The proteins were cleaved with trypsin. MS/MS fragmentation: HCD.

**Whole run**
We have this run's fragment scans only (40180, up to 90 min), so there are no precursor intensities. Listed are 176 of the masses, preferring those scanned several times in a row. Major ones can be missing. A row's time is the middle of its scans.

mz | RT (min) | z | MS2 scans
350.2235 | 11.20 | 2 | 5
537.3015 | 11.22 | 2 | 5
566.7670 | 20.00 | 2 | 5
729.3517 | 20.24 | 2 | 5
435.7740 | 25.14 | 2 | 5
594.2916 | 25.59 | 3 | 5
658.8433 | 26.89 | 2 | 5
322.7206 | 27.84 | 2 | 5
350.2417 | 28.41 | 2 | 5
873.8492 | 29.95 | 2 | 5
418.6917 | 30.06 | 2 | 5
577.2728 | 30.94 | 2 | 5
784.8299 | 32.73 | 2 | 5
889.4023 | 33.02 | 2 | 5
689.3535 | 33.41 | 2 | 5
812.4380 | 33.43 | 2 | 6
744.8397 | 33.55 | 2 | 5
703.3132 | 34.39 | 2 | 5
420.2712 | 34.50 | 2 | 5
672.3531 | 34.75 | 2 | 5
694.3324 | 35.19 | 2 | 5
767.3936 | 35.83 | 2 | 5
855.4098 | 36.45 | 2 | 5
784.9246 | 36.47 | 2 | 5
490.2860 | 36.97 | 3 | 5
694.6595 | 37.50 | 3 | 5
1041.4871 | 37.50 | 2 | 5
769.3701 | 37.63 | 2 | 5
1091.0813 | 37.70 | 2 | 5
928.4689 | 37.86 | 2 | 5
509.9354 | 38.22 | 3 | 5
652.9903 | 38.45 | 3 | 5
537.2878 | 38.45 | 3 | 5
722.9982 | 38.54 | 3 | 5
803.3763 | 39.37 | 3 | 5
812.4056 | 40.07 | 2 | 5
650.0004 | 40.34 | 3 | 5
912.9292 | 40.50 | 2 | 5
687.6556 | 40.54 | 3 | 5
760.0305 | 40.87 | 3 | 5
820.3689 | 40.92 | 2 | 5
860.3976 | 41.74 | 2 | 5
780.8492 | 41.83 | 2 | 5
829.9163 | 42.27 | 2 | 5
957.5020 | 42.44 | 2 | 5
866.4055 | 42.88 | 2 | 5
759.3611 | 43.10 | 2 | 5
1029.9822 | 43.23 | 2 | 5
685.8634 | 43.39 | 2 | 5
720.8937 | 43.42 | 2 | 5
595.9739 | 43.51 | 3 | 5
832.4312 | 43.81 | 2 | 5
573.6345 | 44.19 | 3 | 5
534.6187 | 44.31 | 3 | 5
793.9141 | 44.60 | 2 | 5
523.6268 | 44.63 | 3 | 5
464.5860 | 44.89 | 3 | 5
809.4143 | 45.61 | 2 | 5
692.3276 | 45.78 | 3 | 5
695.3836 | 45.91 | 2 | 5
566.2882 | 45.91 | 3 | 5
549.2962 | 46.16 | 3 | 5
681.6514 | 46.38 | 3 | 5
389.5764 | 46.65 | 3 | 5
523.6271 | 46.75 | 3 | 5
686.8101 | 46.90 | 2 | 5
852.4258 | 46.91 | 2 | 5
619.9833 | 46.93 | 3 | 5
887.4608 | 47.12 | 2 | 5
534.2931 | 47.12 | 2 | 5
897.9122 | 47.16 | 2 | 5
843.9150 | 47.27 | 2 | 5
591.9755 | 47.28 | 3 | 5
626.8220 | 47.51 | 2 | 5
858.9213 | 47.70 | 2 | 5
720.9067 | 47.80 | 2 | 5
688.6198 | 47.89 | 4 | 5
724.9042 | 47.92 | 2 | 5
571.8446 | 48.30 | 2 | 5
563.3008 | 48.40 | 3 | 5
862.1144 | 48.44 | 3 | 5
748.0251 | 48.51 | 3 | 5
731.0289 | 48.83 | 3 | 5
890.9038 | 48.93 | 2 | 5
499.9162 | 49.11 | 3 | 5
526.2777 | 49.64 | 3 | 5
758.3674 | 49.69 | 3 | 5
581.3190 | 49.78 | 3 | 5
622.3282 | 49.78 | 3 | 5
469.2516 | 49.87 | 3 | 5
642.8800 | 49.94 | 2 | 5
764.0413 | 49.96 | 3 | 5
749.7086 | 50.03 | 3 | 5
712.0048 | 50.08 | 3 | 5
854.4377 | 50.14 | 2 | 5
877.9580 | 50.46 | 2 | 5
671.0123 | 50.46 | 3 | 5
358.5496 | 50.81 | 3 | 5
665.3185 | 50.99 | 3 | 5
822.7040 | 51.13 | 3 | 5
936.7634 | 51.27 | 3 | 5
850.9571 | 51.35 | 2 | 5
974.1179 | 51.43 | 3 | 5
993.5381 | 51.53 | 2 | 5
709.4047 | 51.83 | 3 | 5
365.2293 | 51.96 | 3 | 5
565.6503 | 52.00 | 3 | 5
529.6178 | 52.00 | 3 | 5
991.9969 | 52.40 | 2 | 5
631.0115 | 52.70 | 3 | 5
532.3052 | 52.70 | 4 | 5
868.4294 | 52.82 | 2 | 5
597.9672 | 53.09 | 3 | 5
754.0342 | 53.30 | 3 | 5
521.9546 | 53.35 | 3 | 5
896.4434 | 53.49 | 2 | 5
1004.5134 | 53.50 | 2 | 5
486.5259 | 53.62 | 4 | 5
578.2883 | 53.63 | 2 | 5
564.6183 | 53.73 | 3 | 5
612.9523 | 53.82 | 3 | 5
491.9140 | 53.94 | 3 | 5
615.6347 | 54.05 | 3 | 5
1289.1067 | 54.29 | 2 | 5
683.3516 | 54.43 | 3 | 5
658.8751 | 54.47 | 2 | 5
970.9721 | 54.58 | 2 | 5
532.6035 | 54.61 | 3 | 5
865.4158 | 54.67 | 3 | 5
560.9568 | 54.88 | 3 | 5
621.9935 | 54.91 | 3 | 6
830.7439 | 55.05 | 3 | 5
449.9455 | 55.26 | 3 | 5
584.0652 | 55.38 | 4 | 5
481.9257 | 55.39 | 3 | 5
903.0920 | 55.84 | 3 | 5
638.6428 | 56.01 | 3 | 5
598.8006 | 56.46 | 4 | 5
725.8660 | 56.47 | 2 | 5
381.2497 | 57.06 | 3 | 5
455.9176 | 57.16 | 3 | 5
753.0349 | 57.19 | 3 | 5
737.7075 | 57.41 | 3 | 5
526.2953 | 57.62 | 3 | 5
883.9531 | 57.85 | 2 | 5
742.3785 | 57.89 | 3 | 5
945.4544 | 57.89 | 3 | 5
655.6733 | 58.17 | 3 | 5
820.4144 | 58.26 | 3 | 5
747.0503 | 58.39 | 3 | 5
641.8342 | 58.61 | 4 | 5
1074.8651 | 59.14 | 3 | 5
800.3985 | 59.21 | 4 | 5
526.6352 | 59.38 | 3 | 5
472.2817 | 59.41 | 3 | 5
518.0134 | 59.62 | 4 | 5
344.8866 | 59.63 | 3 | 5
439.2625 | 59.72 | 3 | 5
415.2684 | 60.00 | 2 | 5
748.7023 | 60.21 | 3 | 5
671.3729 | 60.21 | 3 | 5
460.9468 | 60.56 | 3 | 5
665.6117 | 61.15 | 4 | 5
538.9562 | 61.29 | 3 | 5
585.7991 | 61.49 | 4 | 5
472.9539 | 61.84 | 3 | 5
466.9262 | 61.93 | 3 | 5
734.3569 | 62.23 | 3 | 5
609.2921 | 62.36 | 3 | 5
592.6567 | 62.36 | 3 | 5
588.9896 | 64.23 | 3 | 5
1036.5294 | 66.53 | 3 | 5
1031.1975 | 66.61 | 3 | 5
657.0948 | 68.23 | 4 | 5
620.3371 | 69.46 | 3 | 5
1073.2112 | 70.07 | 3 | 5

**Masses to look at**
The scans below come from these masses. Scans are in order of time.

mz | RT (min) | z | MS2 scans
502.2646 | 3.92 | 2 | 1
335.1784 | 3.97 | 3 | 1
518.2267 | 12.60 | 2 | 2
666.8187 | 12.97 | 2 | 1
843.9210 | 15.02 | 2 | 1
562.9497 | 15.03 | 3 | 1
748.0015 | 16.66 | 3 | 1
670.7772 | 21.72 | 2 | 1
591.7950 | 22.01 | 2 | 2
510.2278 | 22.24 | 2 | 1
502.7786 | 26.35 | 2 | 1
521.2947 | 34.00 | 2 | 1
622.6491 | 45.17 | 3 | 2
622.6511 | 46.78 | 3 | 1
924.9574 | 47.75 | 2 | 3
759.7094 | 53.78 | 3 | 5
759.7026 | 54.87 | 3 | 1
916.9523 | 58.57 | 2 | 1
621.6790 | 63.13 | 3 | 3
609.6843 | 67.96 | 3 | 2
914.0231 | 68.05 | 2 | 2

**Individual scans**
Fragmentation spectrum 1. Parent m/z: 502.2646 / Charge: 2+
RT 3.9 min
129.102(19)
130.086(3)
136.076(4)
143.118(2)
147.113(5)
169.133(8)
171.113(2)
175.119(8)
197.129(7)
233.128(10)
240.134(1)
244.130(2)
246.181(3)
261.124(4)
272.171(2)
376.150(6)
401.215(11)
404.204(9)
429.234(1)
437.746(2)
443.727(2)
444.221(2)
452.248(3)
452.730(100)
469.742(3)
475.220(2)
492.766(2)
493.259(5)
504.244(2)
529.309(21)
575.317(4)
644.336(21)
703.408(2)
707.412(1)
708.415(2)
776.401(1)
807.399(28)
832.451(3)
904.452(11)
Ion assignments: y1 +R at 175.119, y3 +PE at 401.215, y4 +K at 529.309, y5 +D at 644.336, y6 +Y at 807.399, y6++ at 404.204, y7 +P at 904.452, y7++ at 452.730, b2 +VP at 197.129, b4 +YD at 475.220, y7-H2O++ at 443.727, y7-NH3++ at 444.221, a2 at 169.133, precursor-H2O++ at 493.259, internal PY-CO at 233.128, internal DK at 244.130, internal PY at 261.124, internal PYD at 376.150, internal PYDK at 504.244, Y immonium at 136.076
Top hit: VPYDKPER [confident, 99%]

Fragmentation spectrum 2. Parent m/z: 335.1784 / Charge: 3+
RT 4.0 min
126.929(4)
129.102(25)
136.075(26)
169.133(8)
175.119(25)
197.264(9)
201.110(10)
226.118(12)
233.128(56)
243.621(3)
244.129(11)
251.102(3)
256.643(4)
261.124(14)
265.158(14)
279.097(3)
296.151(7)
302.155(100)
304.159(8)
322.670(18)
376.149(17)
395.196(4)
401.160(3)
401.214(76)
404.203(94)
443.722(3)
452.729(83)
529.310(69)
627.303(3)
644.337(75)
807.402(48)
The same neutral mass as scan 1, at another charge and at about the same time. The peaks in common include that scan's y1, y3, y4, y5, y6, y6++ and y7++.
Ion assignments: y1 +R at 175.119, y2 +E at 304.159, y3 +P at 401.214, y3++ at 201.110, y4 +K at 529.310, y4++ at 265.158, y5 +D at 644.337, y5++ at 322.670, y6 +Y at 807.402, y6++ at 404.203, y7++ +P at 452.729, b5++ at 302.155, y4-NH3++ at 256.643, y5-NH3 at 627.303, y6-H2O++ at 395.196, y7-H2O++ at 443.722, a2 at 169.133, internal PY-CO at 233.128, internal DK at 244.129, internal YD-CO at 251.102, internal PY at 261.124, internal YD at 279.097, internal PYD at 376.149, Y immonium at 136.075
Top hit: VPYDKPER [confident, 99%]

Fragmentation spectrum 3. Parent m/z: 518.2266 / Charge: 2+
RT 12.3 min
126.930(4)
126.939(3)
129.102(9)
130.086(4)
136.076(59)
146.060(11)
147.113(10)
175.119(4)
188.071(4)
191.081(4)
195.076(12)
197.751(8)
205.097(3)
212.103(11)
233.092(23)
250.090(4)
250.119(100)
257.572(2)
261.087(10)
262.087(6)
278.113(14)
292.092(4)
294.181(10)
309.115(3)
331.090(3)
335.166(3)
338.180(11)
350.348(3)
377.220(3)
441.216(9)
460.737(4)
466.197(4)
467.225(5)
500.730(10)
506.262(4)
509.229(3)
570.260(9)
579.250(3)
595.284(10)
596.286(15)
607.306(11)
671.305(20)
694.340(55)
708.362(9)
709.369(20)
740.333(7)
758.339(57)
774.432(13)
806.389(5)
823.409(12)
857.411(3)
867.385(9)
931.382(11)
Ion assignments: y1 +K at 147.113, y2 +F at 294.181, y3 +M(+15.99) at 441.216, y4 +E at 570.260, y5 +T at 671.305, y6 +S at 758.339, b2 +NY at 278.113, b4 +ST at 466.197, y1-H2O at 129.102, y1-NH3 at 130.086, y3-CH4SO at 377.220, y4-CH4SO at 506.262, y5-CH4SO at 607.306, y6-CH4SO at 694.340, y6-H2O at 740.333, b2-NH3 at 261.087, a2 at 250.119, Y immonium at 136.076
Top hit: NYSTEM(+15.99)FK [confident, 99%]

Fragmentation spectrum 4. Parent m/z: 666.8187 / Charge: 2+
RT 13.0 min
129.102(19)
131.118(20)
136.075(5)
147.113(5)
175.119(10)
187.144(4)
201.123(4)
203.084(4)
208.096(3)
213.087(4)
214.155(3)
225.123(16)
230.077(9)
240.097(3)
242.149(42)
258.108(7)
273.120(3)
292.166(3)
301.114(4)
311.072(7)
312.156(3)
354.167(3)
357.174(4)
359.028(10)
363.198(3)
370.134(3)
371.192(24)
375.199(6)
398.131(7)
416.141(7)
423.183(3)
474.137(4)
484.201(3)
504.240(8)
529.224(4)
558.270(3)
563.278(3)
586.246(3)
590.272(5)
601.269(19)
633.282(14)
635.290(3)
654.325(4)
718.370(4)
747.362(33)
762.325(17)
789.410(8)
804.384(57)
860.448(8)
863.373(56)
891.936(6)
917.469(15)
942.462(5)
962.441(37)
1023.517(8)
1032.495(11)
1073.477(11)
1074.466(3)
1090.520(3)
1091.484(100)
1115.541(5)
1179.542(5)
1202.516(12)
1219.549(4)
Ion assignments: y1 +R at 175.119, y3 +AE at 375.199, y4 +E at 504.240, y5 +E at 633.282, y6 +E at 762.325, y7 +T at 863.373, y8 +V at 962.441, y9 +E at 1091.484, y10 +Q at 1219.549, b2 +IQ at 242.149, b3 +E at 371.192, y7-H2O++ at 423.183, y9-H2O at 1073.477, y9-NH3 at 1074.466, y10-NH3 at 1202.516, y10-H2O++ at 601.269, b2-NH3 at 225.123, b3-NH3 at 354.167, a2 at 214.155, internal VT at 201.123, internal QE-H2O at 240.097, internal QE at 258.108, internal QEV at 357.174
Top hit: IQEVTEEEAER [confident, 99%]

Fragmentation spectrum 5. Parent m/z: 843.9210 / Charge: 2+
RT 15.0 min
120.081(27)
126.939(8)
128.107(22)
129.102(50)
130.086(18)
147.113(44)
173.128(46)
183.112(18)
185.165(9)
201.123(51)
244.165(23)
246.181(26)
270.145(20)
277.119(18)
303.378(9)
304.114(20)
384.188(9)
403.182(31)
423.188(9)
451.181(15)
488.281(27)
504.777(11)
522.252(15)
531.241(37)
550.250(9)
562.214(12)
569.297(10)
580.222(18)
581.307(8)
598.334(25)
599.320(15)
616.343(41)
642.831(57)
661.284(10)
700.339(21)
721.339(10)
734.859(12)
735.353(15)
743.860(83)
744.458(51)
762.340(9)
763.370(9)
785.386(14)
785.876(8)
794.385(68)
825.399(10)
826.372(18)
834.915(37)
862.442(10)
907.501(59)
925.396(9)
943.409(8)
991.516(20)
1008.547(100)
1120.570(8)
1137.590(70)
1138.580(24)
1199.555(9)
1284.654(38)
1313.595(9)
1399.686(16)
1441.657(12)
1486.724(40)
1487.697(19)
Ion assignments: y1 +K at 147.113, y2 +V at 246.181, y4 +NQ at 488.281, y5 +Q at 616.343, y7 +YK at 907.501, y8 +T at 1008.547, y8++ at 504.777, y9 +E at 1137.590, y9++ at 569.297, y10 +F at 1284.654, y10++ at 642.831, y11 +D at 1399.686, y11++ at 700.339, y12 +S at 1486.724, y12++ at 743.860, y13++ +T at 794.385, b2 +VT at 201.123, b4 +SD at 403.182, b5 +F at 550.250, b8 +ETY at 943.409, b10 +KQ at 1199.555, b11 +N at 1313.595, b12 +Q at 1441.657, b12++ at 721.339, y1-H2O at 129.102, y1-NH3 at 130.086, y5-NH3 at 599.320, y8-NH3 at 991.516, y9-NH3 at 1120.570, y12-H2O++ at 734.859, y12-NH3++ at 735.353, y13-H2O++ at 785.386, y13-NH3++ at 785.876, b2-H2O at 183.112, b3-H2O at 270.145, b6-H2O at 661.284, b8-H2O at 925.396, a2 at 173.128, a5 at 522.252, precursor-H2O++ at 834.915, internal FE at 277.119, internal TSD at 304.114, internal TSDF at 451.181, F immonium at 120.081
Top hit: VTSDFETYKQNQVK [confident, 99%]

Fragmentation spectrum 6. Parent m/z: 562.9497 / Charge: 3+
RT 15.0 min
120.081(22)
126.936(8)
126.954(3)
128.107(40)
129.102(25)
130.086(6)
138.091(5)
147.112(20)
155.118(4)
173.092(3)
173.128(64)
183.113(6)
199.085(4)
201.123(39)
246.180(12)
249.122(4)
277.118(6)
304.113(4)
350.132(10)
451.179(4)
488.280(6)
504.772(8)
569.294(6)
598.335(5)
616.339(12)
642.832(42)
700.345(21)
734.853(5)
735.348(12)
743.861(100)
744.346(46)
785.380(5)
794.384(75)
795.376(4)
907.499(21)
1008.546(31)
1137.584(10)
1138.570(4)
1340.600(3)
The same neutral mass as scan 5, at another charge and at about the same time. The peaks in common include that scan's y8, y8++, y9, y9++, y10++, y11++, y12++ and y13++.
Ion assignments: y1 +K at 147.112, y2 +V at 246.180, y4 +NQ at 488.280, y5 +Q at 616.339, y7 +YK at 907.499, y8 +T at 1008.546, y8++ at 504.772, y9 +E at 1137.584, y9++ at 569.294, y10++ +F at 642.832, y11++ +D at 700.345, y12++ +S at 743.861, y13++ +T at 794.384, b2 +VT at 201.123, y1-H2O at 129.102, y1-NH3 at 130.086, y12-H2O++ at 734.853, y12-NH3++ at 735.348, y13-H2O++ at 785.380, b2-H2O at 183.113, a2 at 173.128, internal FE-CO at 249.122, internal FE at 277.118, internal TSD at 304.113, internal SDF at 350.132, internal TSDF at 451.179, F immonium at 120.081
Top hit: VTSDFETYKQNQVK [confident, 99%]

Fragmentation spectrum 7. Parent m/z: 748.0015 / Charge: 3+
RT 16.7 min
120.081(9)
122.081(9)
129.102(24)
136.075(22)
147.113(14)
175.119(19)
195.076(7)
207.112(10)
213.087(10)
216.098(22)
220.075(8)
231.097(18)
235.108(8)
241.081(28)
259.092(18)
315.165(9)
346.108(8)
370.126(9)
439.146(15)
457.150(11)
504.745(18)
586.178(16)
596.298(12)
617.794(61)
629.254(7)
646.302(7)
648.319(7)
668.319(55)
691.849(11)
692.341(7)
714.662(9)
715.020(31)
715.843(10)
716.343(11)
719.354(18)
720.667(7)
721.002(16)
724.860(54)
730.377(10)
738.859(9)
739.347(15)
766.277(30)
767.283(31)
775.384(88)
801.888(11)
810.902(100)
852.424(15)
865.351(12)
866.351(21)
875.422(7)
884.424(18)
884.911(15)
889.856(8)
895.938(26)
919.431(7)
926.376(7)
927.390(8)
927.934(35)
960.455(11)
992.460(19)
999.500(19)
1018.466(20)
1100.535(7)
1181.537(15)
Ion assignments: y1 +R at 175.119, y7++ at 504.745, y9++ +PE at 617.794, y10++ +T at 668.319, y11++ +L at 724.860, y12++ +T at 775.384, y13++ +A at 810.902, y14++ +M(+15.99) at 884.424, y15++ +S at 927.934, y16++ +E at 992.460, b2 +EE at 259.092, y11-NH3++ at 716.343, y14-CH4SO++ at 852.424, y14-H2O++ at 875.422, y15-CH4SO++ at 895.938, y15-NH3++ at 919.431, y16-CH4SO++ at 960.455, b2-H2O at 241.081, b3-H2O at 370.126, a2 at 231.097, Y immonium at 136.075
Top hit: EEESM(+15.99)ATLTPEEREQYQR [confident, 99%]

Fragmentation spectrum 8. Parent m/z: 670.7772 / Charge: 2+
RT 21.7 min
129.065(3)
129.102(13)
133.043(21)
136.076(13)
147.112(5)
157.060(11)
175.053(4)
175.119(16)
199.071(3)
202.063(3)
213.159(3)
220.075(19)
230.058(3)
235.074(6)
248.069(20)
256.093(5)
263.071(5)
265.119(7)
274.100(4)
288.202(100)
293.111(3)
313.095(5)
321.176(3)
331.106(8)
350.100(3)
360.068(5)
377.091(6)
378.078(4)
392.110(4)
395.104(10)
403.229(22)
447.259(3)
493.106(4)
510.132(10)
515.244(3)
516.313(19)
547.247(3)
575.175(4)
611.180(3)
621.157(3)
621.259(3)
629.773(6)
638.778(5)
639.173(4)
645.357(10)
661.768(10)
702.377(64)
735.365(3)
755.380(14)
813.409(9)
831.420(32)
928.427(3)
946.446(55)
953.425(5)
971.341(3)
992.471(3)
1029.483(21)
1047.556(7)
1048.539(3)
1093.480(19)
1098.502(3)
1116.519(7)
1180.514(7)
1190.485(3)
Ion assignments: y1 +R at 175.119, y2 +L at 288.202, y3 +D at 403.229, y4 +I at 516.313, y5 +E at 645.357, y6 +G at 702.377, y7 +E at 831.420, y8 +D at 946.446, y9 +M(+15.99) at 1093.480, y9++ at 547.247, y10 +S at 1180.514, b2 +C(+57.02)S at 248.069, b3 +M(+15.99) at 395.104, b4 +D at 510.132, b5 +E at 639.173, y7-H2O at 813.409, y8-H2O at 928.427, y9-CH4SO at 1029.483, y9-CH4SO++ at 515.244, y10-CH4SO at 1116.519, b2-H2O at 230.058, b3-CH4SO at 331.106, b3-H2O at 377.091, b5-CH4SO at 575.175, a1 at 133.043, a2 at 220.075, a5 at 611.180, precursor-CH4SO++ at 638.778, precursor-H2O++ at 661.768, internal SM(+15.99) at 235.074, internal M(+15.99)D at 263.071, internal SM(+15.99)D at 350.100, internal M(+15.99)DE at 392.110
Top hit: C(+57.02)SM(+15.99)DEGEIDLR [confident, 99%]

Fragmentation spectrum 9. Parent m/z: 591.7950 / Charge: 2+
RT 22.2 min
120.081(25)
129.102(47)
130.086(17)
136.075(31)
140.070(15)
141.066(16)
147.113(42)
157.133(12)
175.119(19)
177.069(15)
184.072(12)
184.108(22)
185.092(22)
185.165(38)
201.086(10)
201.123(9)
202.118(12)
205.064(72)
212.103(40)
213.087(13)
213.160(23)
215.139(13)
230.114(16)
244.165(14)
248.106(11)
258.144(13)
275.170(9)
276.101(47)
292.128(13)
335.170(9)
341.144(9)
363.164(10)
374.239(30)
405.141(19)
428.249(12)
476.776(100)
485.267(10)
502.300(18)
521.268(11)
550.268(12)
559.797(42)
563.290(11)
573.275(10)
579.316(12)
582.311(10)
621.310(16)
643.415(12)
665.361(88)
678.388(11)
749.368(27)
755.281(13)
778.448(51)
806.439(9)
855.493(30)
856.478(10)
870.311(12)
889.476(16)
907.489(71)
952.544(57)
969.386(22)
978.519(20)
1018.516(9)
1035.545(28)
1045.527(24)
Ion assignments: y1 +K at 147.113, y3 +NL at 374.239, y4 +Q at 502.300, y5 +Y at 665.361, y6 +I at 778.448, y7 +E at 907.489, y8 +A at 978.519, y9 +G at 1035.545, b2 +M(+15.99)G at 205.064, b3 +A at 276.101, b4 +E at 405.141, y1-H2O at 129.102, y1-NH3 at 130.086, y4-NH3 at 485.267, y7-H2O at 889.476, y9-NH3 at 1018.516, b2-CH4SO at 141.066, b3-CH4SO at 212.103, b4-CH4SO at 341.144, a2 at 177.069, a3 at 248.106, precursor-CH4SO++ at 559.797, Y immonium at 136.075
Top hit: M(+15.99)GAEIYQNLK [confident, 99%]

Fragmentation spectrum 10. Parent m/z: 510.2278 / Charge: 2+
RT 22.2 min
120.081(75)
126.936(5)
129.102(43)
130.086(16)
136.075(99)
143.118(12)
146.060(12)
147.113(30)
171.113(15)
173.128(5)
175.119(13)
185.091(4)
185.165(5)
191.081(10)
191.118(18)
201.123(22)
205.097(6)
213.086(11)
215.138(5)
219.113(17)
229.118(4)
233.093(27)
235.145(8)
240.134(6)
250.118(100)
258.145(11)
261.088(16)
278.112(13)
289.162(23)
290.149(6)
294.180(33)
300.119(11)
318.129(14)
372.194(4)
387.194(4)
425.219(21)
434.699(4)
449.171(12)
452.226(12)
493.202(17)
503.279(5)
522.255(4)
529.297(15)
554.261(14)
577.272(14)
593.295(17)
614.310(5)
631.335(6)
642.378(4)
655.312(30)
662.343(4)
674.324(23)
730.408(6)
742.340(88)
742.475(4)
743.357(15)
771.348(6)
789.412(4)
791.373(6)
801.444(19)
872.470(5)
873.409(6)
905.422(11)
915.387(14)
Against scan 3, the neutral mass is about 16.00 Da lighter. Recurring here: that scan's b2, y1 and y2. Moved by the same mass: scan 3's y3 to 425.219, y4 to 554.261, y5 to 655.312, y6 to 742.340.
Ion assignments: y1 +K at 147.113, y2 +F at 294.180, y3 +M at 425.219, y4 +E at 554.261, y5 +T at 655.312, y6 +S at 742.340, b2 +NY at 278.112, y1-H2O at 129.102, y1-NH3 at 130.086, b2-NH3 at 261.088, a2 at 250.118, internal STE-H2O at 300.119, internal STE at 318.129, internal STEM at 449.171, F immonium at 120.081, Y immonium at 136.075
Top hit: NYSTEMFK [confident, 99%]

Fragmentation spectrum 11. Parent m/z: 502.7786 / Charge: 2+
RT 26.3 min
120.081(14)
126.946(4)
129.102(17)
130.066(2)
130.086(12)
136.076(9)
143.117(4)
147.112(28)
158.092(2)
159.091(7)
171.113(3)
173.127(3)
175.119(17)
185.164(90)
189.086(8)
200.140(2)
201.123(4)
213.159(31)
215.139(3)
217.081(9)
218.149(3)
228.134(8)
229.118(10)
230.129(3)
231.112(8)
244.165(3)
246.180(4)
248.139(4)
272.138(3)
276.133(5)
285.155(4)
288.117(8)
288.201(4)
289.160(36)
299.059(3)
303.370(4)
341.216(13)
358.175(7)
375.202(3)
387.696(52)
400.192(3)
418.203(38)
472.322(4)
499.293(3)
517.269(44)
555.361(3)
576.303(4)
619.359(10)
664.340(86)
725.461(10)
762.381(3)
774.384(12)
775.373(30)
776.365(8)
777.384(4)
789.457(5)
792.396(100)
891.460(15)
Ion assignments: y1 +R at 175.119, y3 +GG at 289.160, y4 +E at 418.203, y5 +V at 517.269, y6 +F at 664.340, y7 +Q at 792.396, y8 +V at 891.460, b2 +LV at 213.159, b3 +Q at 341.216, y1-NH3 at 158.092, y3-NH3 at 272.138, y4-H2O at 400.192, y7-H2O at 774.384, y7-NH3 at 775.373, y7-H2O++ at 387.696, a2 at 185.164, internal VQ-CO at 200.140, internal VE-CO at 201.123, internal VQ at 228.134, internal VE at 229.118, internal QF-CO at 248.139, internal QF at 276.133, internal VQF at 375.202, F immonium at 120.081
Top hit: LVQFVEGGR [confident, 99%]

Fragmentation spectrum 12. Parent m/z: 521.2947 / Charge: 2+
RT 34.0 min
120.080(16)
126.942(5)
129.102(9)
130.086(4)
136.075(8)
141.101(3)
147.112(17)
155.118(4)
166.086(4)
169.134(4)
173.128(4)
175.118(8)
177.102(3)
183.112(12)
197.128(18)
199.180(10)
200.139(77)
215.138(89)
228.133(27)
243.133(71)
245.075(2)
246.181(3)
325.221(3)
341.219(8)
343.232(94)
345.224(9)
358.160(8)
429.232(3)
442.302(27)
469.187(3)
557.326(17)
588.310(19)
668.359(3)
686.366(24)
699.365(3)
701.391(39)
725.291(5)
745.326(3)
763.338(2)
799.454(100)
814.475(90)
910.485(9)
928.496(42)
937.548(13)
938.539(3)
Ion assignments: y1 +K at 147.112, y2 +V at 246.181, y3 +P at 343.232, y4 +V at 442.302, y5 +D at 557.326, y6 +E at 686.366, y7 +L at 799.454, y8 +E at 928.496, b2 +IE at 243.133, y1-H2O at 129.102, y1-NH3 at 130.086, y3-H2O at 325.221, y6-H2O at 668.359, y8-H2O at 910.485, a2 at 215.138, internal VP-CO at 169.134, internal VP at 197.128, internal ED at 245.075, internal LED at 358.160
Top hit: IELEDVPVK [confident, 99%]

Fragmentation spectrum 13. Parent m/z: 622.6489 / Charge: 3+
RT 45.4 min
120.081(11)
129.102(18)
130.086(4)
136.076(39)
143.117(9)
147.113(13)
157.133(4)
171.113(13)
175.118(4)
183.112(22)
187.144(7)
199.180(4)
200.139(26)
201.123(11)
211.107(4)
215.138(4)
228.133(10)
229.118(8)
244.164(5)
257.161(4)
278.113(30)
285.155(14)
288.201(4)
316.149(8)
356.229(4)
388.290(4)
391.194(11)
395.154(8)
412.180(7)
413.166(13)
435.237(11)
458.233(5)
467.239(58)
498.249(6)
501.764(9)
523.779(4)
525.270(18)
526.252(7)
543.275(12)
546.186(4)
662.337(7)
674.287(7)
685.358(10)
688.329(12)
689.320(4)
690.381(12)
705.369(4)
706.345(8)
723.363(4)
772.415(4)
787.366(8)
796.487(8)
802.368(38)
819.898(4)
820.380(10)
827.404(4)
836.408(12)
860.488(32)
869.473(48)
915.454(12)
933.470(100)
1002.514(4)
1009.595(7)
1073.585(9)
Ion assignments: y1 +K at 147.113, y3 +KL at 388.290, y7 at 836.408, y8++ +P at 467.239, y9++ +I at 523.779, y11++ +YN at 662.337, y14++ +SDI at 819.898, b2 +QV at 228.133, b5 +SDI at 543.275, b6 +Y at 706.345, b7 +N at 820.380, b8 +I at 933.470, y1-H2O at 129.102, y1-NH3 at 130.086, y7-CH4SO at 772.415, y8-CH4SO at 869.473, y8-CH4SO++ at 435.237, y8-H2O++ at 458.233, b2-NH3 at 211.107, b4-H2O at 412.180, b4-NH3 at 413.166, b5-H2O at 525.270, b5-NH3 at 526.252, b6-H2O at 688.329, b6-NH3 at 689.320, b7-H2O at 802.368, b8-H2O at 915.454, a2 at 200.139, internal DI-CO at 201.123, internal DI at 229.118, internal YN at 278.113, internal SDI at 316.149, internal IYN at 391.194, internal PGM(+15.99)ED at 546.186, Y immonium at 136.076
Top hit: QVSDIYNIPGM(+15.99)EDKLK [confident, 99%]

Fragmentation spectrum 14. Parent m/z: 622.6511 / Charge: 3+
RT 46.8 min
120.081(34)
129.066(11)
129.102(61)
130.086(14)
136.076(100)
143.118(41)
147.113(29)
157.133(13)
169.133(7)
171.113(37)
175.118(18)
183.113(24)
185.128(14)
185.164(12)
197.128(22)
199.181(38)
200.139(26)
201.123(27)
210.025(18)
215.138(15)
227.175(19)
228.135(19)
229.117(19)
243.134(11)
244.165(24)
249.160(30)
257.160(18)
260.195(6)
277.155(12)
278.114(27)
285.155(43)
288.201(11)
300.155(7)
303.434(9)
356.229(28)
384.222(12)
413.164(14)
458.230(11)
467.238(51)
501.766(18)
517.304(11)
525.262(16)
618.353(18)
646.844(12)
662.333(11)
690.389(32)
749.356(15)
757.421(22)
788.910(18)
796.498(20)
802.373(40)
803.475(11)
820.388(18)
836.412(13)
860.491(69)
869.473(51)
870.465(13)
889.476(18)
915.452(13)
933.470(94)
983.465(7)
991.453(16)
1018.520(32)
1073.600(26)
Same precursor as scan 13. The peaks in common include scan 13's b2, b7, b8, y1, y7, y8++ and y11++.
Ion assignments: y1 +K at 147.113, y2 +L at 260.195, y7 at 836.412, y8++ +P at 467.238, y11++ +YNI at 662.333, b2 +QV at 228.135, b7 at 820.388, b8 +I at 933.470, y1-H2O at 129.102, y1-NH3 at 130.086, y8-CH4SO at 869.473, y8-H2O++ at 458.230, b4-NH3 at 413.164, b5-H2O at 525.262, b7-H2O at 802.373, b8-H2O at 915.452, a2 at 200.139, Y immonium at 136.076
Top hit: QVSDIYNIPGM(+15.99)EDKLK [fairly confident, 90%]

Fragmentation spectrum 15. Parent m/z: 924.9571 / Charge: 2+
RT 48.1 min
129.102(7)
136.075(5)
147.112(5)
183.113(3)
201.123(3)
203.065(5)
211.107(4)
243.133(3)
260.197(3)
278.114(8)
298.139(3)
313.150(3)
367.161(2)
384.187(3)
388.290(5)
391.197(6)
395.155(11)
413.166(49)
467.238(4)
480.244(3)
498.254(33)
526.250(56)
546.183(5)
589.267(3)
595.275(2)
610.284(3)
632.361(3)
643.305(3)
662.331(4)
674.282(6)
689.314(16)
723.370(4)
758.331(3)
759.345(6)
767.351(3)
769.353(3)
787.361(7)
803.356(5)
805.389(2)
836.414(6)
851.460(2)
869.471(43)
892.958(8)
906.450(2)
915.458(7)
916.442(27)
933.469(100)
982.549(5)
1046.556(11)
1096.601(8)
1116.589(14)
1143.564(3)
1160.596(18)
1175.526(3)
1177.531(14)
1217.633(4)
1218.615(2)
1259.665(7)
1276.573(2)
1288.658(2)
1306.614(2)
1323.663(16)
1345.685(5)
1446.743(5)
Compared with scan 13, the neutral mass is about 17.03 Da lighter. The peaks in common include that scan's y1, y3, y7, y8++ and y11++. Moved by the same mass: that scan's b2 to 211.107, b5 to 526.250, b6 to 689.314, b7 to 803.356, b8 to 916.442.
Ion assignments: y1 +K at 147.112, y2 +L at 260.197, y3 +K at 388.290, y5 +ED at 632.361, y7 +GM(+15.99) at 836.414, y8 +P at 933.469, y8++ at 467.238, y9 +I at 1046.556, y10 +N at 1160.596, y11 +Y at 1323.663, y11++ at 662.331, b2 +(-17.03)-QV at 211.107, b3 +S at 298.139, b4 +D at 413.166, b5 +I at 526.250, b6 +Y at 689.314, b7 +N at 803.356, b8 +I at 916.442, y1-H2O at 129.102, y8-CH4SO at 869.471, y8-H2O at 915.458, y9-CH4SO at 982.549, y10-CH4SO at 1096.601, y10-NH3 at 1143.564, y11-CH4SO at 1259.665, b4-H2O at 395.155, a2 at 183.113, a5 at 498.254, precursor-CH4SO++ at 892.958, internal SD at 203.065, internal YN at 278.114, internal IYN at 391.197, internal PGM(+15.99)ED at 546.183, internal PGM(+15.99)EDK at 674.282, Y immonium at 136.075
Top hit: (-17.03)-QVSDIYNIPGM(+15.99)EDKLK [confident, 99%]

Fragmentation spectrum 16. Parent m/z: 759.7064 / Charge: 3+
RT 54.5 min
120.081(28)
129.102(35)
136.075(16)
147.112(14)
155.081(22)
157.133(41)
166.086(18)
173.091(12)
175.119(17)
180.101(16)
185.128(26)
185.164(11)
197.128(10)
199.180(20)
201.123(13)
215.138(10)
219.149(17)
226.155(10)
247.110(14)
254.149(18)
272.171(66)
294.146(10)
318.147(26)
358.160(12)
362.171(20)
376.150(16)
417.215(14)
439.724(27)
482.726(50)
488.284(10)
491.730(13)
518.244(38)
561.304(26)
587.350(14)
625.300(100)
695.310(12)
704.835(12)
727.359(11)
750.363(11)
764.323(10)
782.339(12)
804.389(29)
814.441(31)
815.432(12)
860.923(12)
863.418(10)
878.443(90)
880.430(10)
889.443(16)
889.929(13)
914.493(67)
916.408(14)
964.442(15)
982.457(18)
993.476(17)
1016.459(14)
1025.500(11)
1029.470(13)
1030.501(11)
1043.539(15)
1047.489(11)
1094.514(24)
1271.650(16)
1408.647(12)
Ion assignments: y1 +R at 175.119, y12 at 1408.647, y12++ at 704.835, y14++ +AQ at 804.389, y15++ +L at 860.923, y16++ +G at 889.443, y18++ +DA at 982.457, b2 +AL at 185.128, y16-H2O++ at 880.430, y20-H2O++ at 1094.514, a2 at 157.133, F immonium at 120.081
Top hit: ALEDAGLAQGSDAFEELQKER [fairly confident, 90%]

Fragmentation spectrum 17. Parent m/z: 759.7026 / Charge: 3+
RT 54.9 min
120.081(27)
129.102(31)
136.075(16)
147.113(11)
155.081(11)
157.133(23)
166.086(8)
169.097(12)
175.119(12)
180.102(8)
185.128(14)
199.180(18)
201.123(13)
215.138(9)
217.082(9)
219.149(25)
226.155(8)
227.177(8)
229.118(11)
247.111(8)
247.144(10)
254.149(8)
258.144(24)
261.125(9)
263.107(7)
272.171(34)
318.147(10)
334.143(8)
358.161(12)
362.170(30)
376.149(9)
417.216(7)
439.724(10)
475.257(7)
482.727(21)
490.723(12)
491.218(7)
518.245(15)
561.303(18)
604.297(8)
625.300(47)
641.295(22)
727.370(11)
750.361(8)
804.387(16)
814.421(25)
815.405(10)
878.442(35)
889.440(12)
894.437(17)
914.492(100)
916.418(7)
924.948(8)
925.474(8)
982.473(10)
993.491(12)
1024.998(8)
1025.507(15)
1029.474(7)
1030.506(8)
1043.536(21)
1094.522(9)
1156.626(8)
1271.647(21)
The same precursor as scan 16 and at about the same time. Shared peaks include scan 16's b2, y1, y14++, y16++ and y18++.
Ion assignments: y1 +R at 175.119, y14++ at 804.387, y16++ +GL at 889.440, y18++ +DA at 982.473, b2 +AL at 185.128, y20-H2O++ at 1094.522, a2 at 157.133, F immonium at 120.081
Top hit: ALEDAGLAQGSDAFEELQKER [fairly confident, 90%]

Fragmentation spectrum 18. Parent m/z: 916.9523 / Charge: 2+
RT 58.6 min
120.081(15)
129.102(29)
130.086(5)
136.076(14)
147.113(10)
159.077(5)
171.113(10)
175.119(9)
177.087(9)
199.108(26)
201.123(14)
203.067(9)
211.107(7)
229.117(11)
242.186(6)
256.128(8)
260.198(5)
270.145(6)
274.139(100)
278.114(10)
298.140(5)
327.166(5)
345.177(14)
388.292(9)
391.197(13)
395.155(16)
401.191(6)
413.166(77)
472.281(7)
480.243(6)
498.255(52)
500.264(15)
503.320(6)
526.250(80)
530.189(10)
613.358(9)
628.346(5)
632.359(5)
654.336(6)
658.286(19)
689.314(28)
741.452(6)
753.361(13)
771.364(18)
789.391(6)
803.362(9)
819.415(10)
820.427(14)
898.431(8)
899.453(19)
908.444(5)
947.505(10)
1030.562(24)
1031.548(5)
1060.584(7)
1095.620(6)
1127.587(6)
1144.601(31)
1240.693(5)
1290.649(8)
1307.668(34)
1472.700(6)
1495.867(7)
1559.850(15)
Relative to scan 15, the neutral mass is about 16.01 Da lighter. The peaks in common include that scan's b4, b5, b6, b7, y1, y2, y3 and y5. Shifted by that mass, divided by the ion's charge: scan 15's y9 to 1030.562, y10 to 1144.601, y11 to 1307.668, y11++ to 654.336.
Ion assignments: y1 +K at 147.113, y2 +L at 260.198, y3 +K at 388.292, y4 +D at 503.320, y5 +E at 632.359, y7 +GM at 820.427, y9 +IP at 1030.562, y10 +N at 1144.601, y11 +Y at 1307.668, y11++ at 654.336, b2 +(-17.03)-QV at 211.107, b3 +S at 298.140, b4 +D at 413.166, b5 +I at 526.250, b6 +Y at 689.314, b7 +N at 803.362, y1-H2O at 129.102, y1-NH3 at 130.086, y2-H2O at 242.186, y10-NH3 at 1127.587, y11-NH3 at 1290.649, b4-H2O at 395.155, b8-H2O at 898.431, a3 at 270.145, a5 at 498.255, precursor-NH3++ at 908.444, internal DI-CO at 201.123, internal SD at 203.067, internal DI at 229.117, internal YN at 278.114, internal IYN at 391.197, internal PGMED at 530.189, internal PGMEDK at 658.286, Y immonium at 136.076
Top hit: (-17.03)-QVSDIYNIPGMEDKLK [fairly confident, 90%]

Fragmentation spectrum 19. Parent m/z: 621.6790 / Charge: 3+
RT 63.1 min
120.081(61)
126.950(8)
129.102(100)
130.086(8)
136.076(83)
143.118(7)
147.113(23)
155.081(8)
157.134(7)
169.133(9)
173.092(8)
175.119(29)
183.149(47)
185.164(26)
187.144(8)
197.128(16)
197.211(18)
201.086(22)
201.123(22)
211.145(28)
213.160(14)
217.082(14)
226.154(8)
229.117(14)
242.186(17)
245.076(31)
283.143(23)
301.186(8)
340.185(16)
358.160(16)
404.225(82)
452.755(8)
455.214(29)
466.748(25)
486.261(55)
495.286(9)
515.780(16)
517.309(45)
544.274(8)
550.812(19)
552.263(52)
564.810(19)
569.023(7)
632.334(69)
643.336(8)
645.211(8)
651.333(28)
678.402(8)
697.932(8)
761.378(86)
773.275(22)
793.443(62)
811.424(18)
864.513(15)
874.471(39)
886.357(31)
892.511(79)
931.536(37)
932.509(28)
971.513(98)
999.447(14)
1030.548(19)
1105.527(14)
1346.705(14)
Ion assignments: y1 +R at 175.119, y4 +GAT at 404.225, y5 +I at 517.309, y6 +D at 632.334, y7 +E at 761.378, y9 +PL at 971.513, y9++ at 486.261, y15++ at 811.424, b2 +KL at 242.186, b7 at 793.443, b8 +V at 892.511, b9++ +P at 495.286, a8 at 864.513, internal PLE at 340.185, internal LED at 358.160, internal PLED at 455.214, internal PPLED at 552.263, internal PPLEDV at 651.333
Top hit: KLPPLEDVPLEDIGATR [confident, 99%]

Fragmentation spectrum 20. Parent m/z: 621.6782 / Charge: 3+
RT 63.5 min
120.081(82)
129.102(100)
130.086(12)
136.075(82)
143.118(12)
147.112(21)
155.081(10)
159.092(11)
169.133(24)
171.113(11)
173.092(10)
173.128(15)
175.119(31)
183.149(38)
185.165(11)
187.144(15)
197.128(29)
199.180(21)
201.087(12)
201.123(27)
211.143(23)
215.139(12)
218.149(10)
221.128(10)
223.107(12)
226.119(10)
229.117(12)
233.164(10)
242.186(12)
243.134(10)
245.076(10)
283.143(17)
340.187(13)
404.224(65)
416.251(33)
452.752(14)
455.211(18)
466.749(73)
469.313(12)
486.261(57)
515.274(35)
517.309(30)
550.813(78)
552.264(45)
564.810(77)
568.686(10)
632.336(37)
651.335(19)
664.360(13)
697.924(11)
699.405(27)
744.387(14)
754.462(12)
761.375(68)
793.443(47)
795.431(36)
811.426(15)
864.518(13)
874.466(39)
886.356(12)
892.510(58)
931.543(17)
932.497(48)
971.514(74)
Same precursor as scan 19 and at about the same time. Recurring here: that scan's y1, y4, y5, y6, y7, y9, y9++ and y15++.
Ion assignments: y1 +R at 175.119, y4 +GAT at 404.224, y5 +I at 517.309, y6 +D at 632.336, y7 +E at 761.375, y8 +L at 874.466, y9 +P at 971.514, y9++ at 486.261, y15++ at 811.426, b2 +KL at 242.186, b7 at 793.443, b8 +V at 892.510, a8 at 864.518, internal PLE at 340.187, internal PLED at 455.211, internal PPLED at 552.264, internal PPLEDV at 651.335
Top hit: KLPPLEDVPLEDIGATR [confident, 99%]

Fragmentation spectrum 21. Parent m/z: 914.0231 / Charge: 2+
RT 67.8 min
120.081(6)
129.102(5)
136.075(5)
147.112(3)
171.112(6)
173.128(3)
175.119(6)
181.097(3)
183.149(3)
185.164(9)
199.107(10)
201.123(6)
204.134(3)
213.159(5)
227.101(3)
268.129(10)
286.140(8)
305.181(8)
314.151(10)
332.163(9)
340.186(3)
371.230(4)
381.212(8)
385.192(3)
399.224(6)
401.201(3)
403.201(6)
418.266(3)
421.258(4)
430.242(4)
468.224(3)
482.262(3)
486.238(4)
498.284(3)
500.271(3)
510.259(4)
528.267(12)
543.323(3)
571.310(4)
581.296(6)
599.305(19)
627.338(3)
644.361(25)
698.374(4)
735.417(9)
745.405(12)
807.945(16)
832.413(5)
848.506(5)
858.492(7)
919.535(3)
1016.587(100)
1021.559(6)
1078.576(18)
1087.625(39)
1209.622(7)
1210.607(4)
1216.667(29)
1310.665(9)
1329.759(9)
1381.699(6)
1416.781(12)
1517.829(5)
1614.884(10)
Ion assignments: y1 +R at 175.119, y3 +FV at 421.258, y6 +SQV at 735.417, y7 +L at 848.506, y8 +A at 919.535, y9 +P at 1016.587, y10 +A at 1087.625, y11 +E at 1216.667, y12 +L at 1329.759, y13 +S at 1416.781, y14 +T at 1517.829, y15 +P at 1614.884, y15++ at 807.945, b2 +VI at 213.159, a2 at 185.164, internal PT-CO at 171.112, internal SL-CO at 173.128, internal PT-H2O at 181.097, internal PT at 199.107, internal SL at 201.123, internal PTS-H2O at 268.129, internal PTS at 286.140, internal IPTS at 399.224, internal SLEA at 401.201, internal PTSLE at 528.267, internal PTSLEA at 599.305, F immonium at 120.081
Top hit: VIPTSLEAPALSQVFVR [confident, 99%]

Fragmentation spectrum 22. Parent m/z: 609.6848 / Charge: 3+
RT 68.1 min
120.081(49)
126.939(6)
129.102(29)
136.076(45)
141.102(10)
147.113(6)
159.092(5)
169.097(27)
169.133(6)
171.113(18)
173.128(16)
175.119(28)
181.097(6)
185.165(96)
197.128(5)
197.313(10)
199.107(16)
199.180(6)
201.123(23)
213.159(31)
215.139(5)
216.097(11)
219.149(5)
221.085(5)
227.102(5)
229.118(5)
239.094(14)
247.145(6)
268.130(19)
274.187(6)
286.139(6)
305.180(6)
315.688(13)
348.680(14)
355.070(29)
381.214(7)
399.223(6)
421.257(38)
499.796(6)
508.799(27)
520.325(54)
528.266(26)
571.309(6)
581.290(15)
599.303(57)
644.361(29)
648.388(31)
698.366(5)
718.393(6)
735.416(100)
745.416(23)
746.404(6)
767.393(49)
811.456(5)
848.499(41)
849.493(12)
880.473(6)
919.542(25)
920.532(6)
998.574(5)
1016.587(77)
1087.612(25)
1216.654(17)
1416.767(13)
Same neutral mass as scan 21, at another charge and at about the same time. Shared peaks include that scan's b2, y1, y3, y6, y7, y8 and y9.
Ion assignments: y1 +R at 175.119, y2 +V at 274.187, y3 +F at 421.257, y4 +V at 520.325, y5 +Q at 648.388, y6 +S at 735.416, y7 +L at 848.499, y8 +A at 919.542, y9 +P at 1016.587, y9++ at 508.799, b2 +VI at 213.159, b8 at 811.456, y6-NH3 at 718.393, y9-H2O at 998.574, y9-H2O++ at 499.796, a2 at 185.165, internal AP-CO at 141.102, internal AP at 169.097, internal PT-CO at 171.113, internal SL-CO at 173.128, internal PT-H2O at 181.097, internal PT at 199.107, internal SL at 201.123, internal SQ at 216.097, internal VF-CO at 219.149, internal VF at 247.145, internal PTS-H2O at 268.130, internal PTS at 286.139, internal IPTS at 399.223, internal PTSLE at 528.266, internal PTSLEA at 599.303, F immonium at 120.081
Top hit: VIPTSLEAPALSQVFVR [confident, 99%]

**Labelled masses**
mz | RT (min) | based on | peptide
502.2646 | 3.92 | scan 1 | VPYDKPER
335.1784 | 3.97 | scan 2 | VPYDKPER
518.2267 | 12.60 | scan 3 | NYSTEM(+15.99)FK
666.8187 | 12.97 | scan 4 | IQEVTEEEAER
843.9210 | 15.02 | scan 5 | VTSDFETYKQNQVK
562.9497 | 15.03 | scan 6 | VTSDFETYKQNQVK
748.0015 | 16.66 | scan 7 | EEESM(+15.99)ATLTPEEREQYQR
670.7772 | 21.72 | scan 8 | C(+57.02)SM(+15.99)DEGEIDLR
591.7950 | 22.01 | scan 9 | M(+15.99)GAEIYQNLK
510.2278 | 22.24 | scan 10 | NYSTEMFK
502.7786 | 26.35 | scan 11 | LVQFVEGGR
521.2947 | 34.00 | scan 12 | IELEDVPVK
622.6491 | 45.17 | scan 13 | QVSDIYNIPGM(+15.99)EDKLK
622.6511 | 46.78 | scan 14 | QVSDIYNIPGM(+15.99)EDKLK
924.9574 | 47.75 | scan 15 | (-17.03)-QVSDIYNIPGM(+15.99)EDKLK
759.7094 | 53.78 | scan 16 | ALEDAGLAQGSDAFEELQKER
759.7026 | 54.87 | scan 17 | ALEDAGLAQGSDAFEELQKER
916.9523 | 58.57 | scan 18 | (-17.03)-QVSDIYNIPGMEDKLK
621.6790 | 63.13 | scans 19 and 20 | KLPPLEDVPLEDIGATR
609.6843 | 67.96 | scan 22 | VIPTSLEAPALSQVFVR
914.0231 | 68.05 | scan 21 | VIPTSLEAPALSQVFVR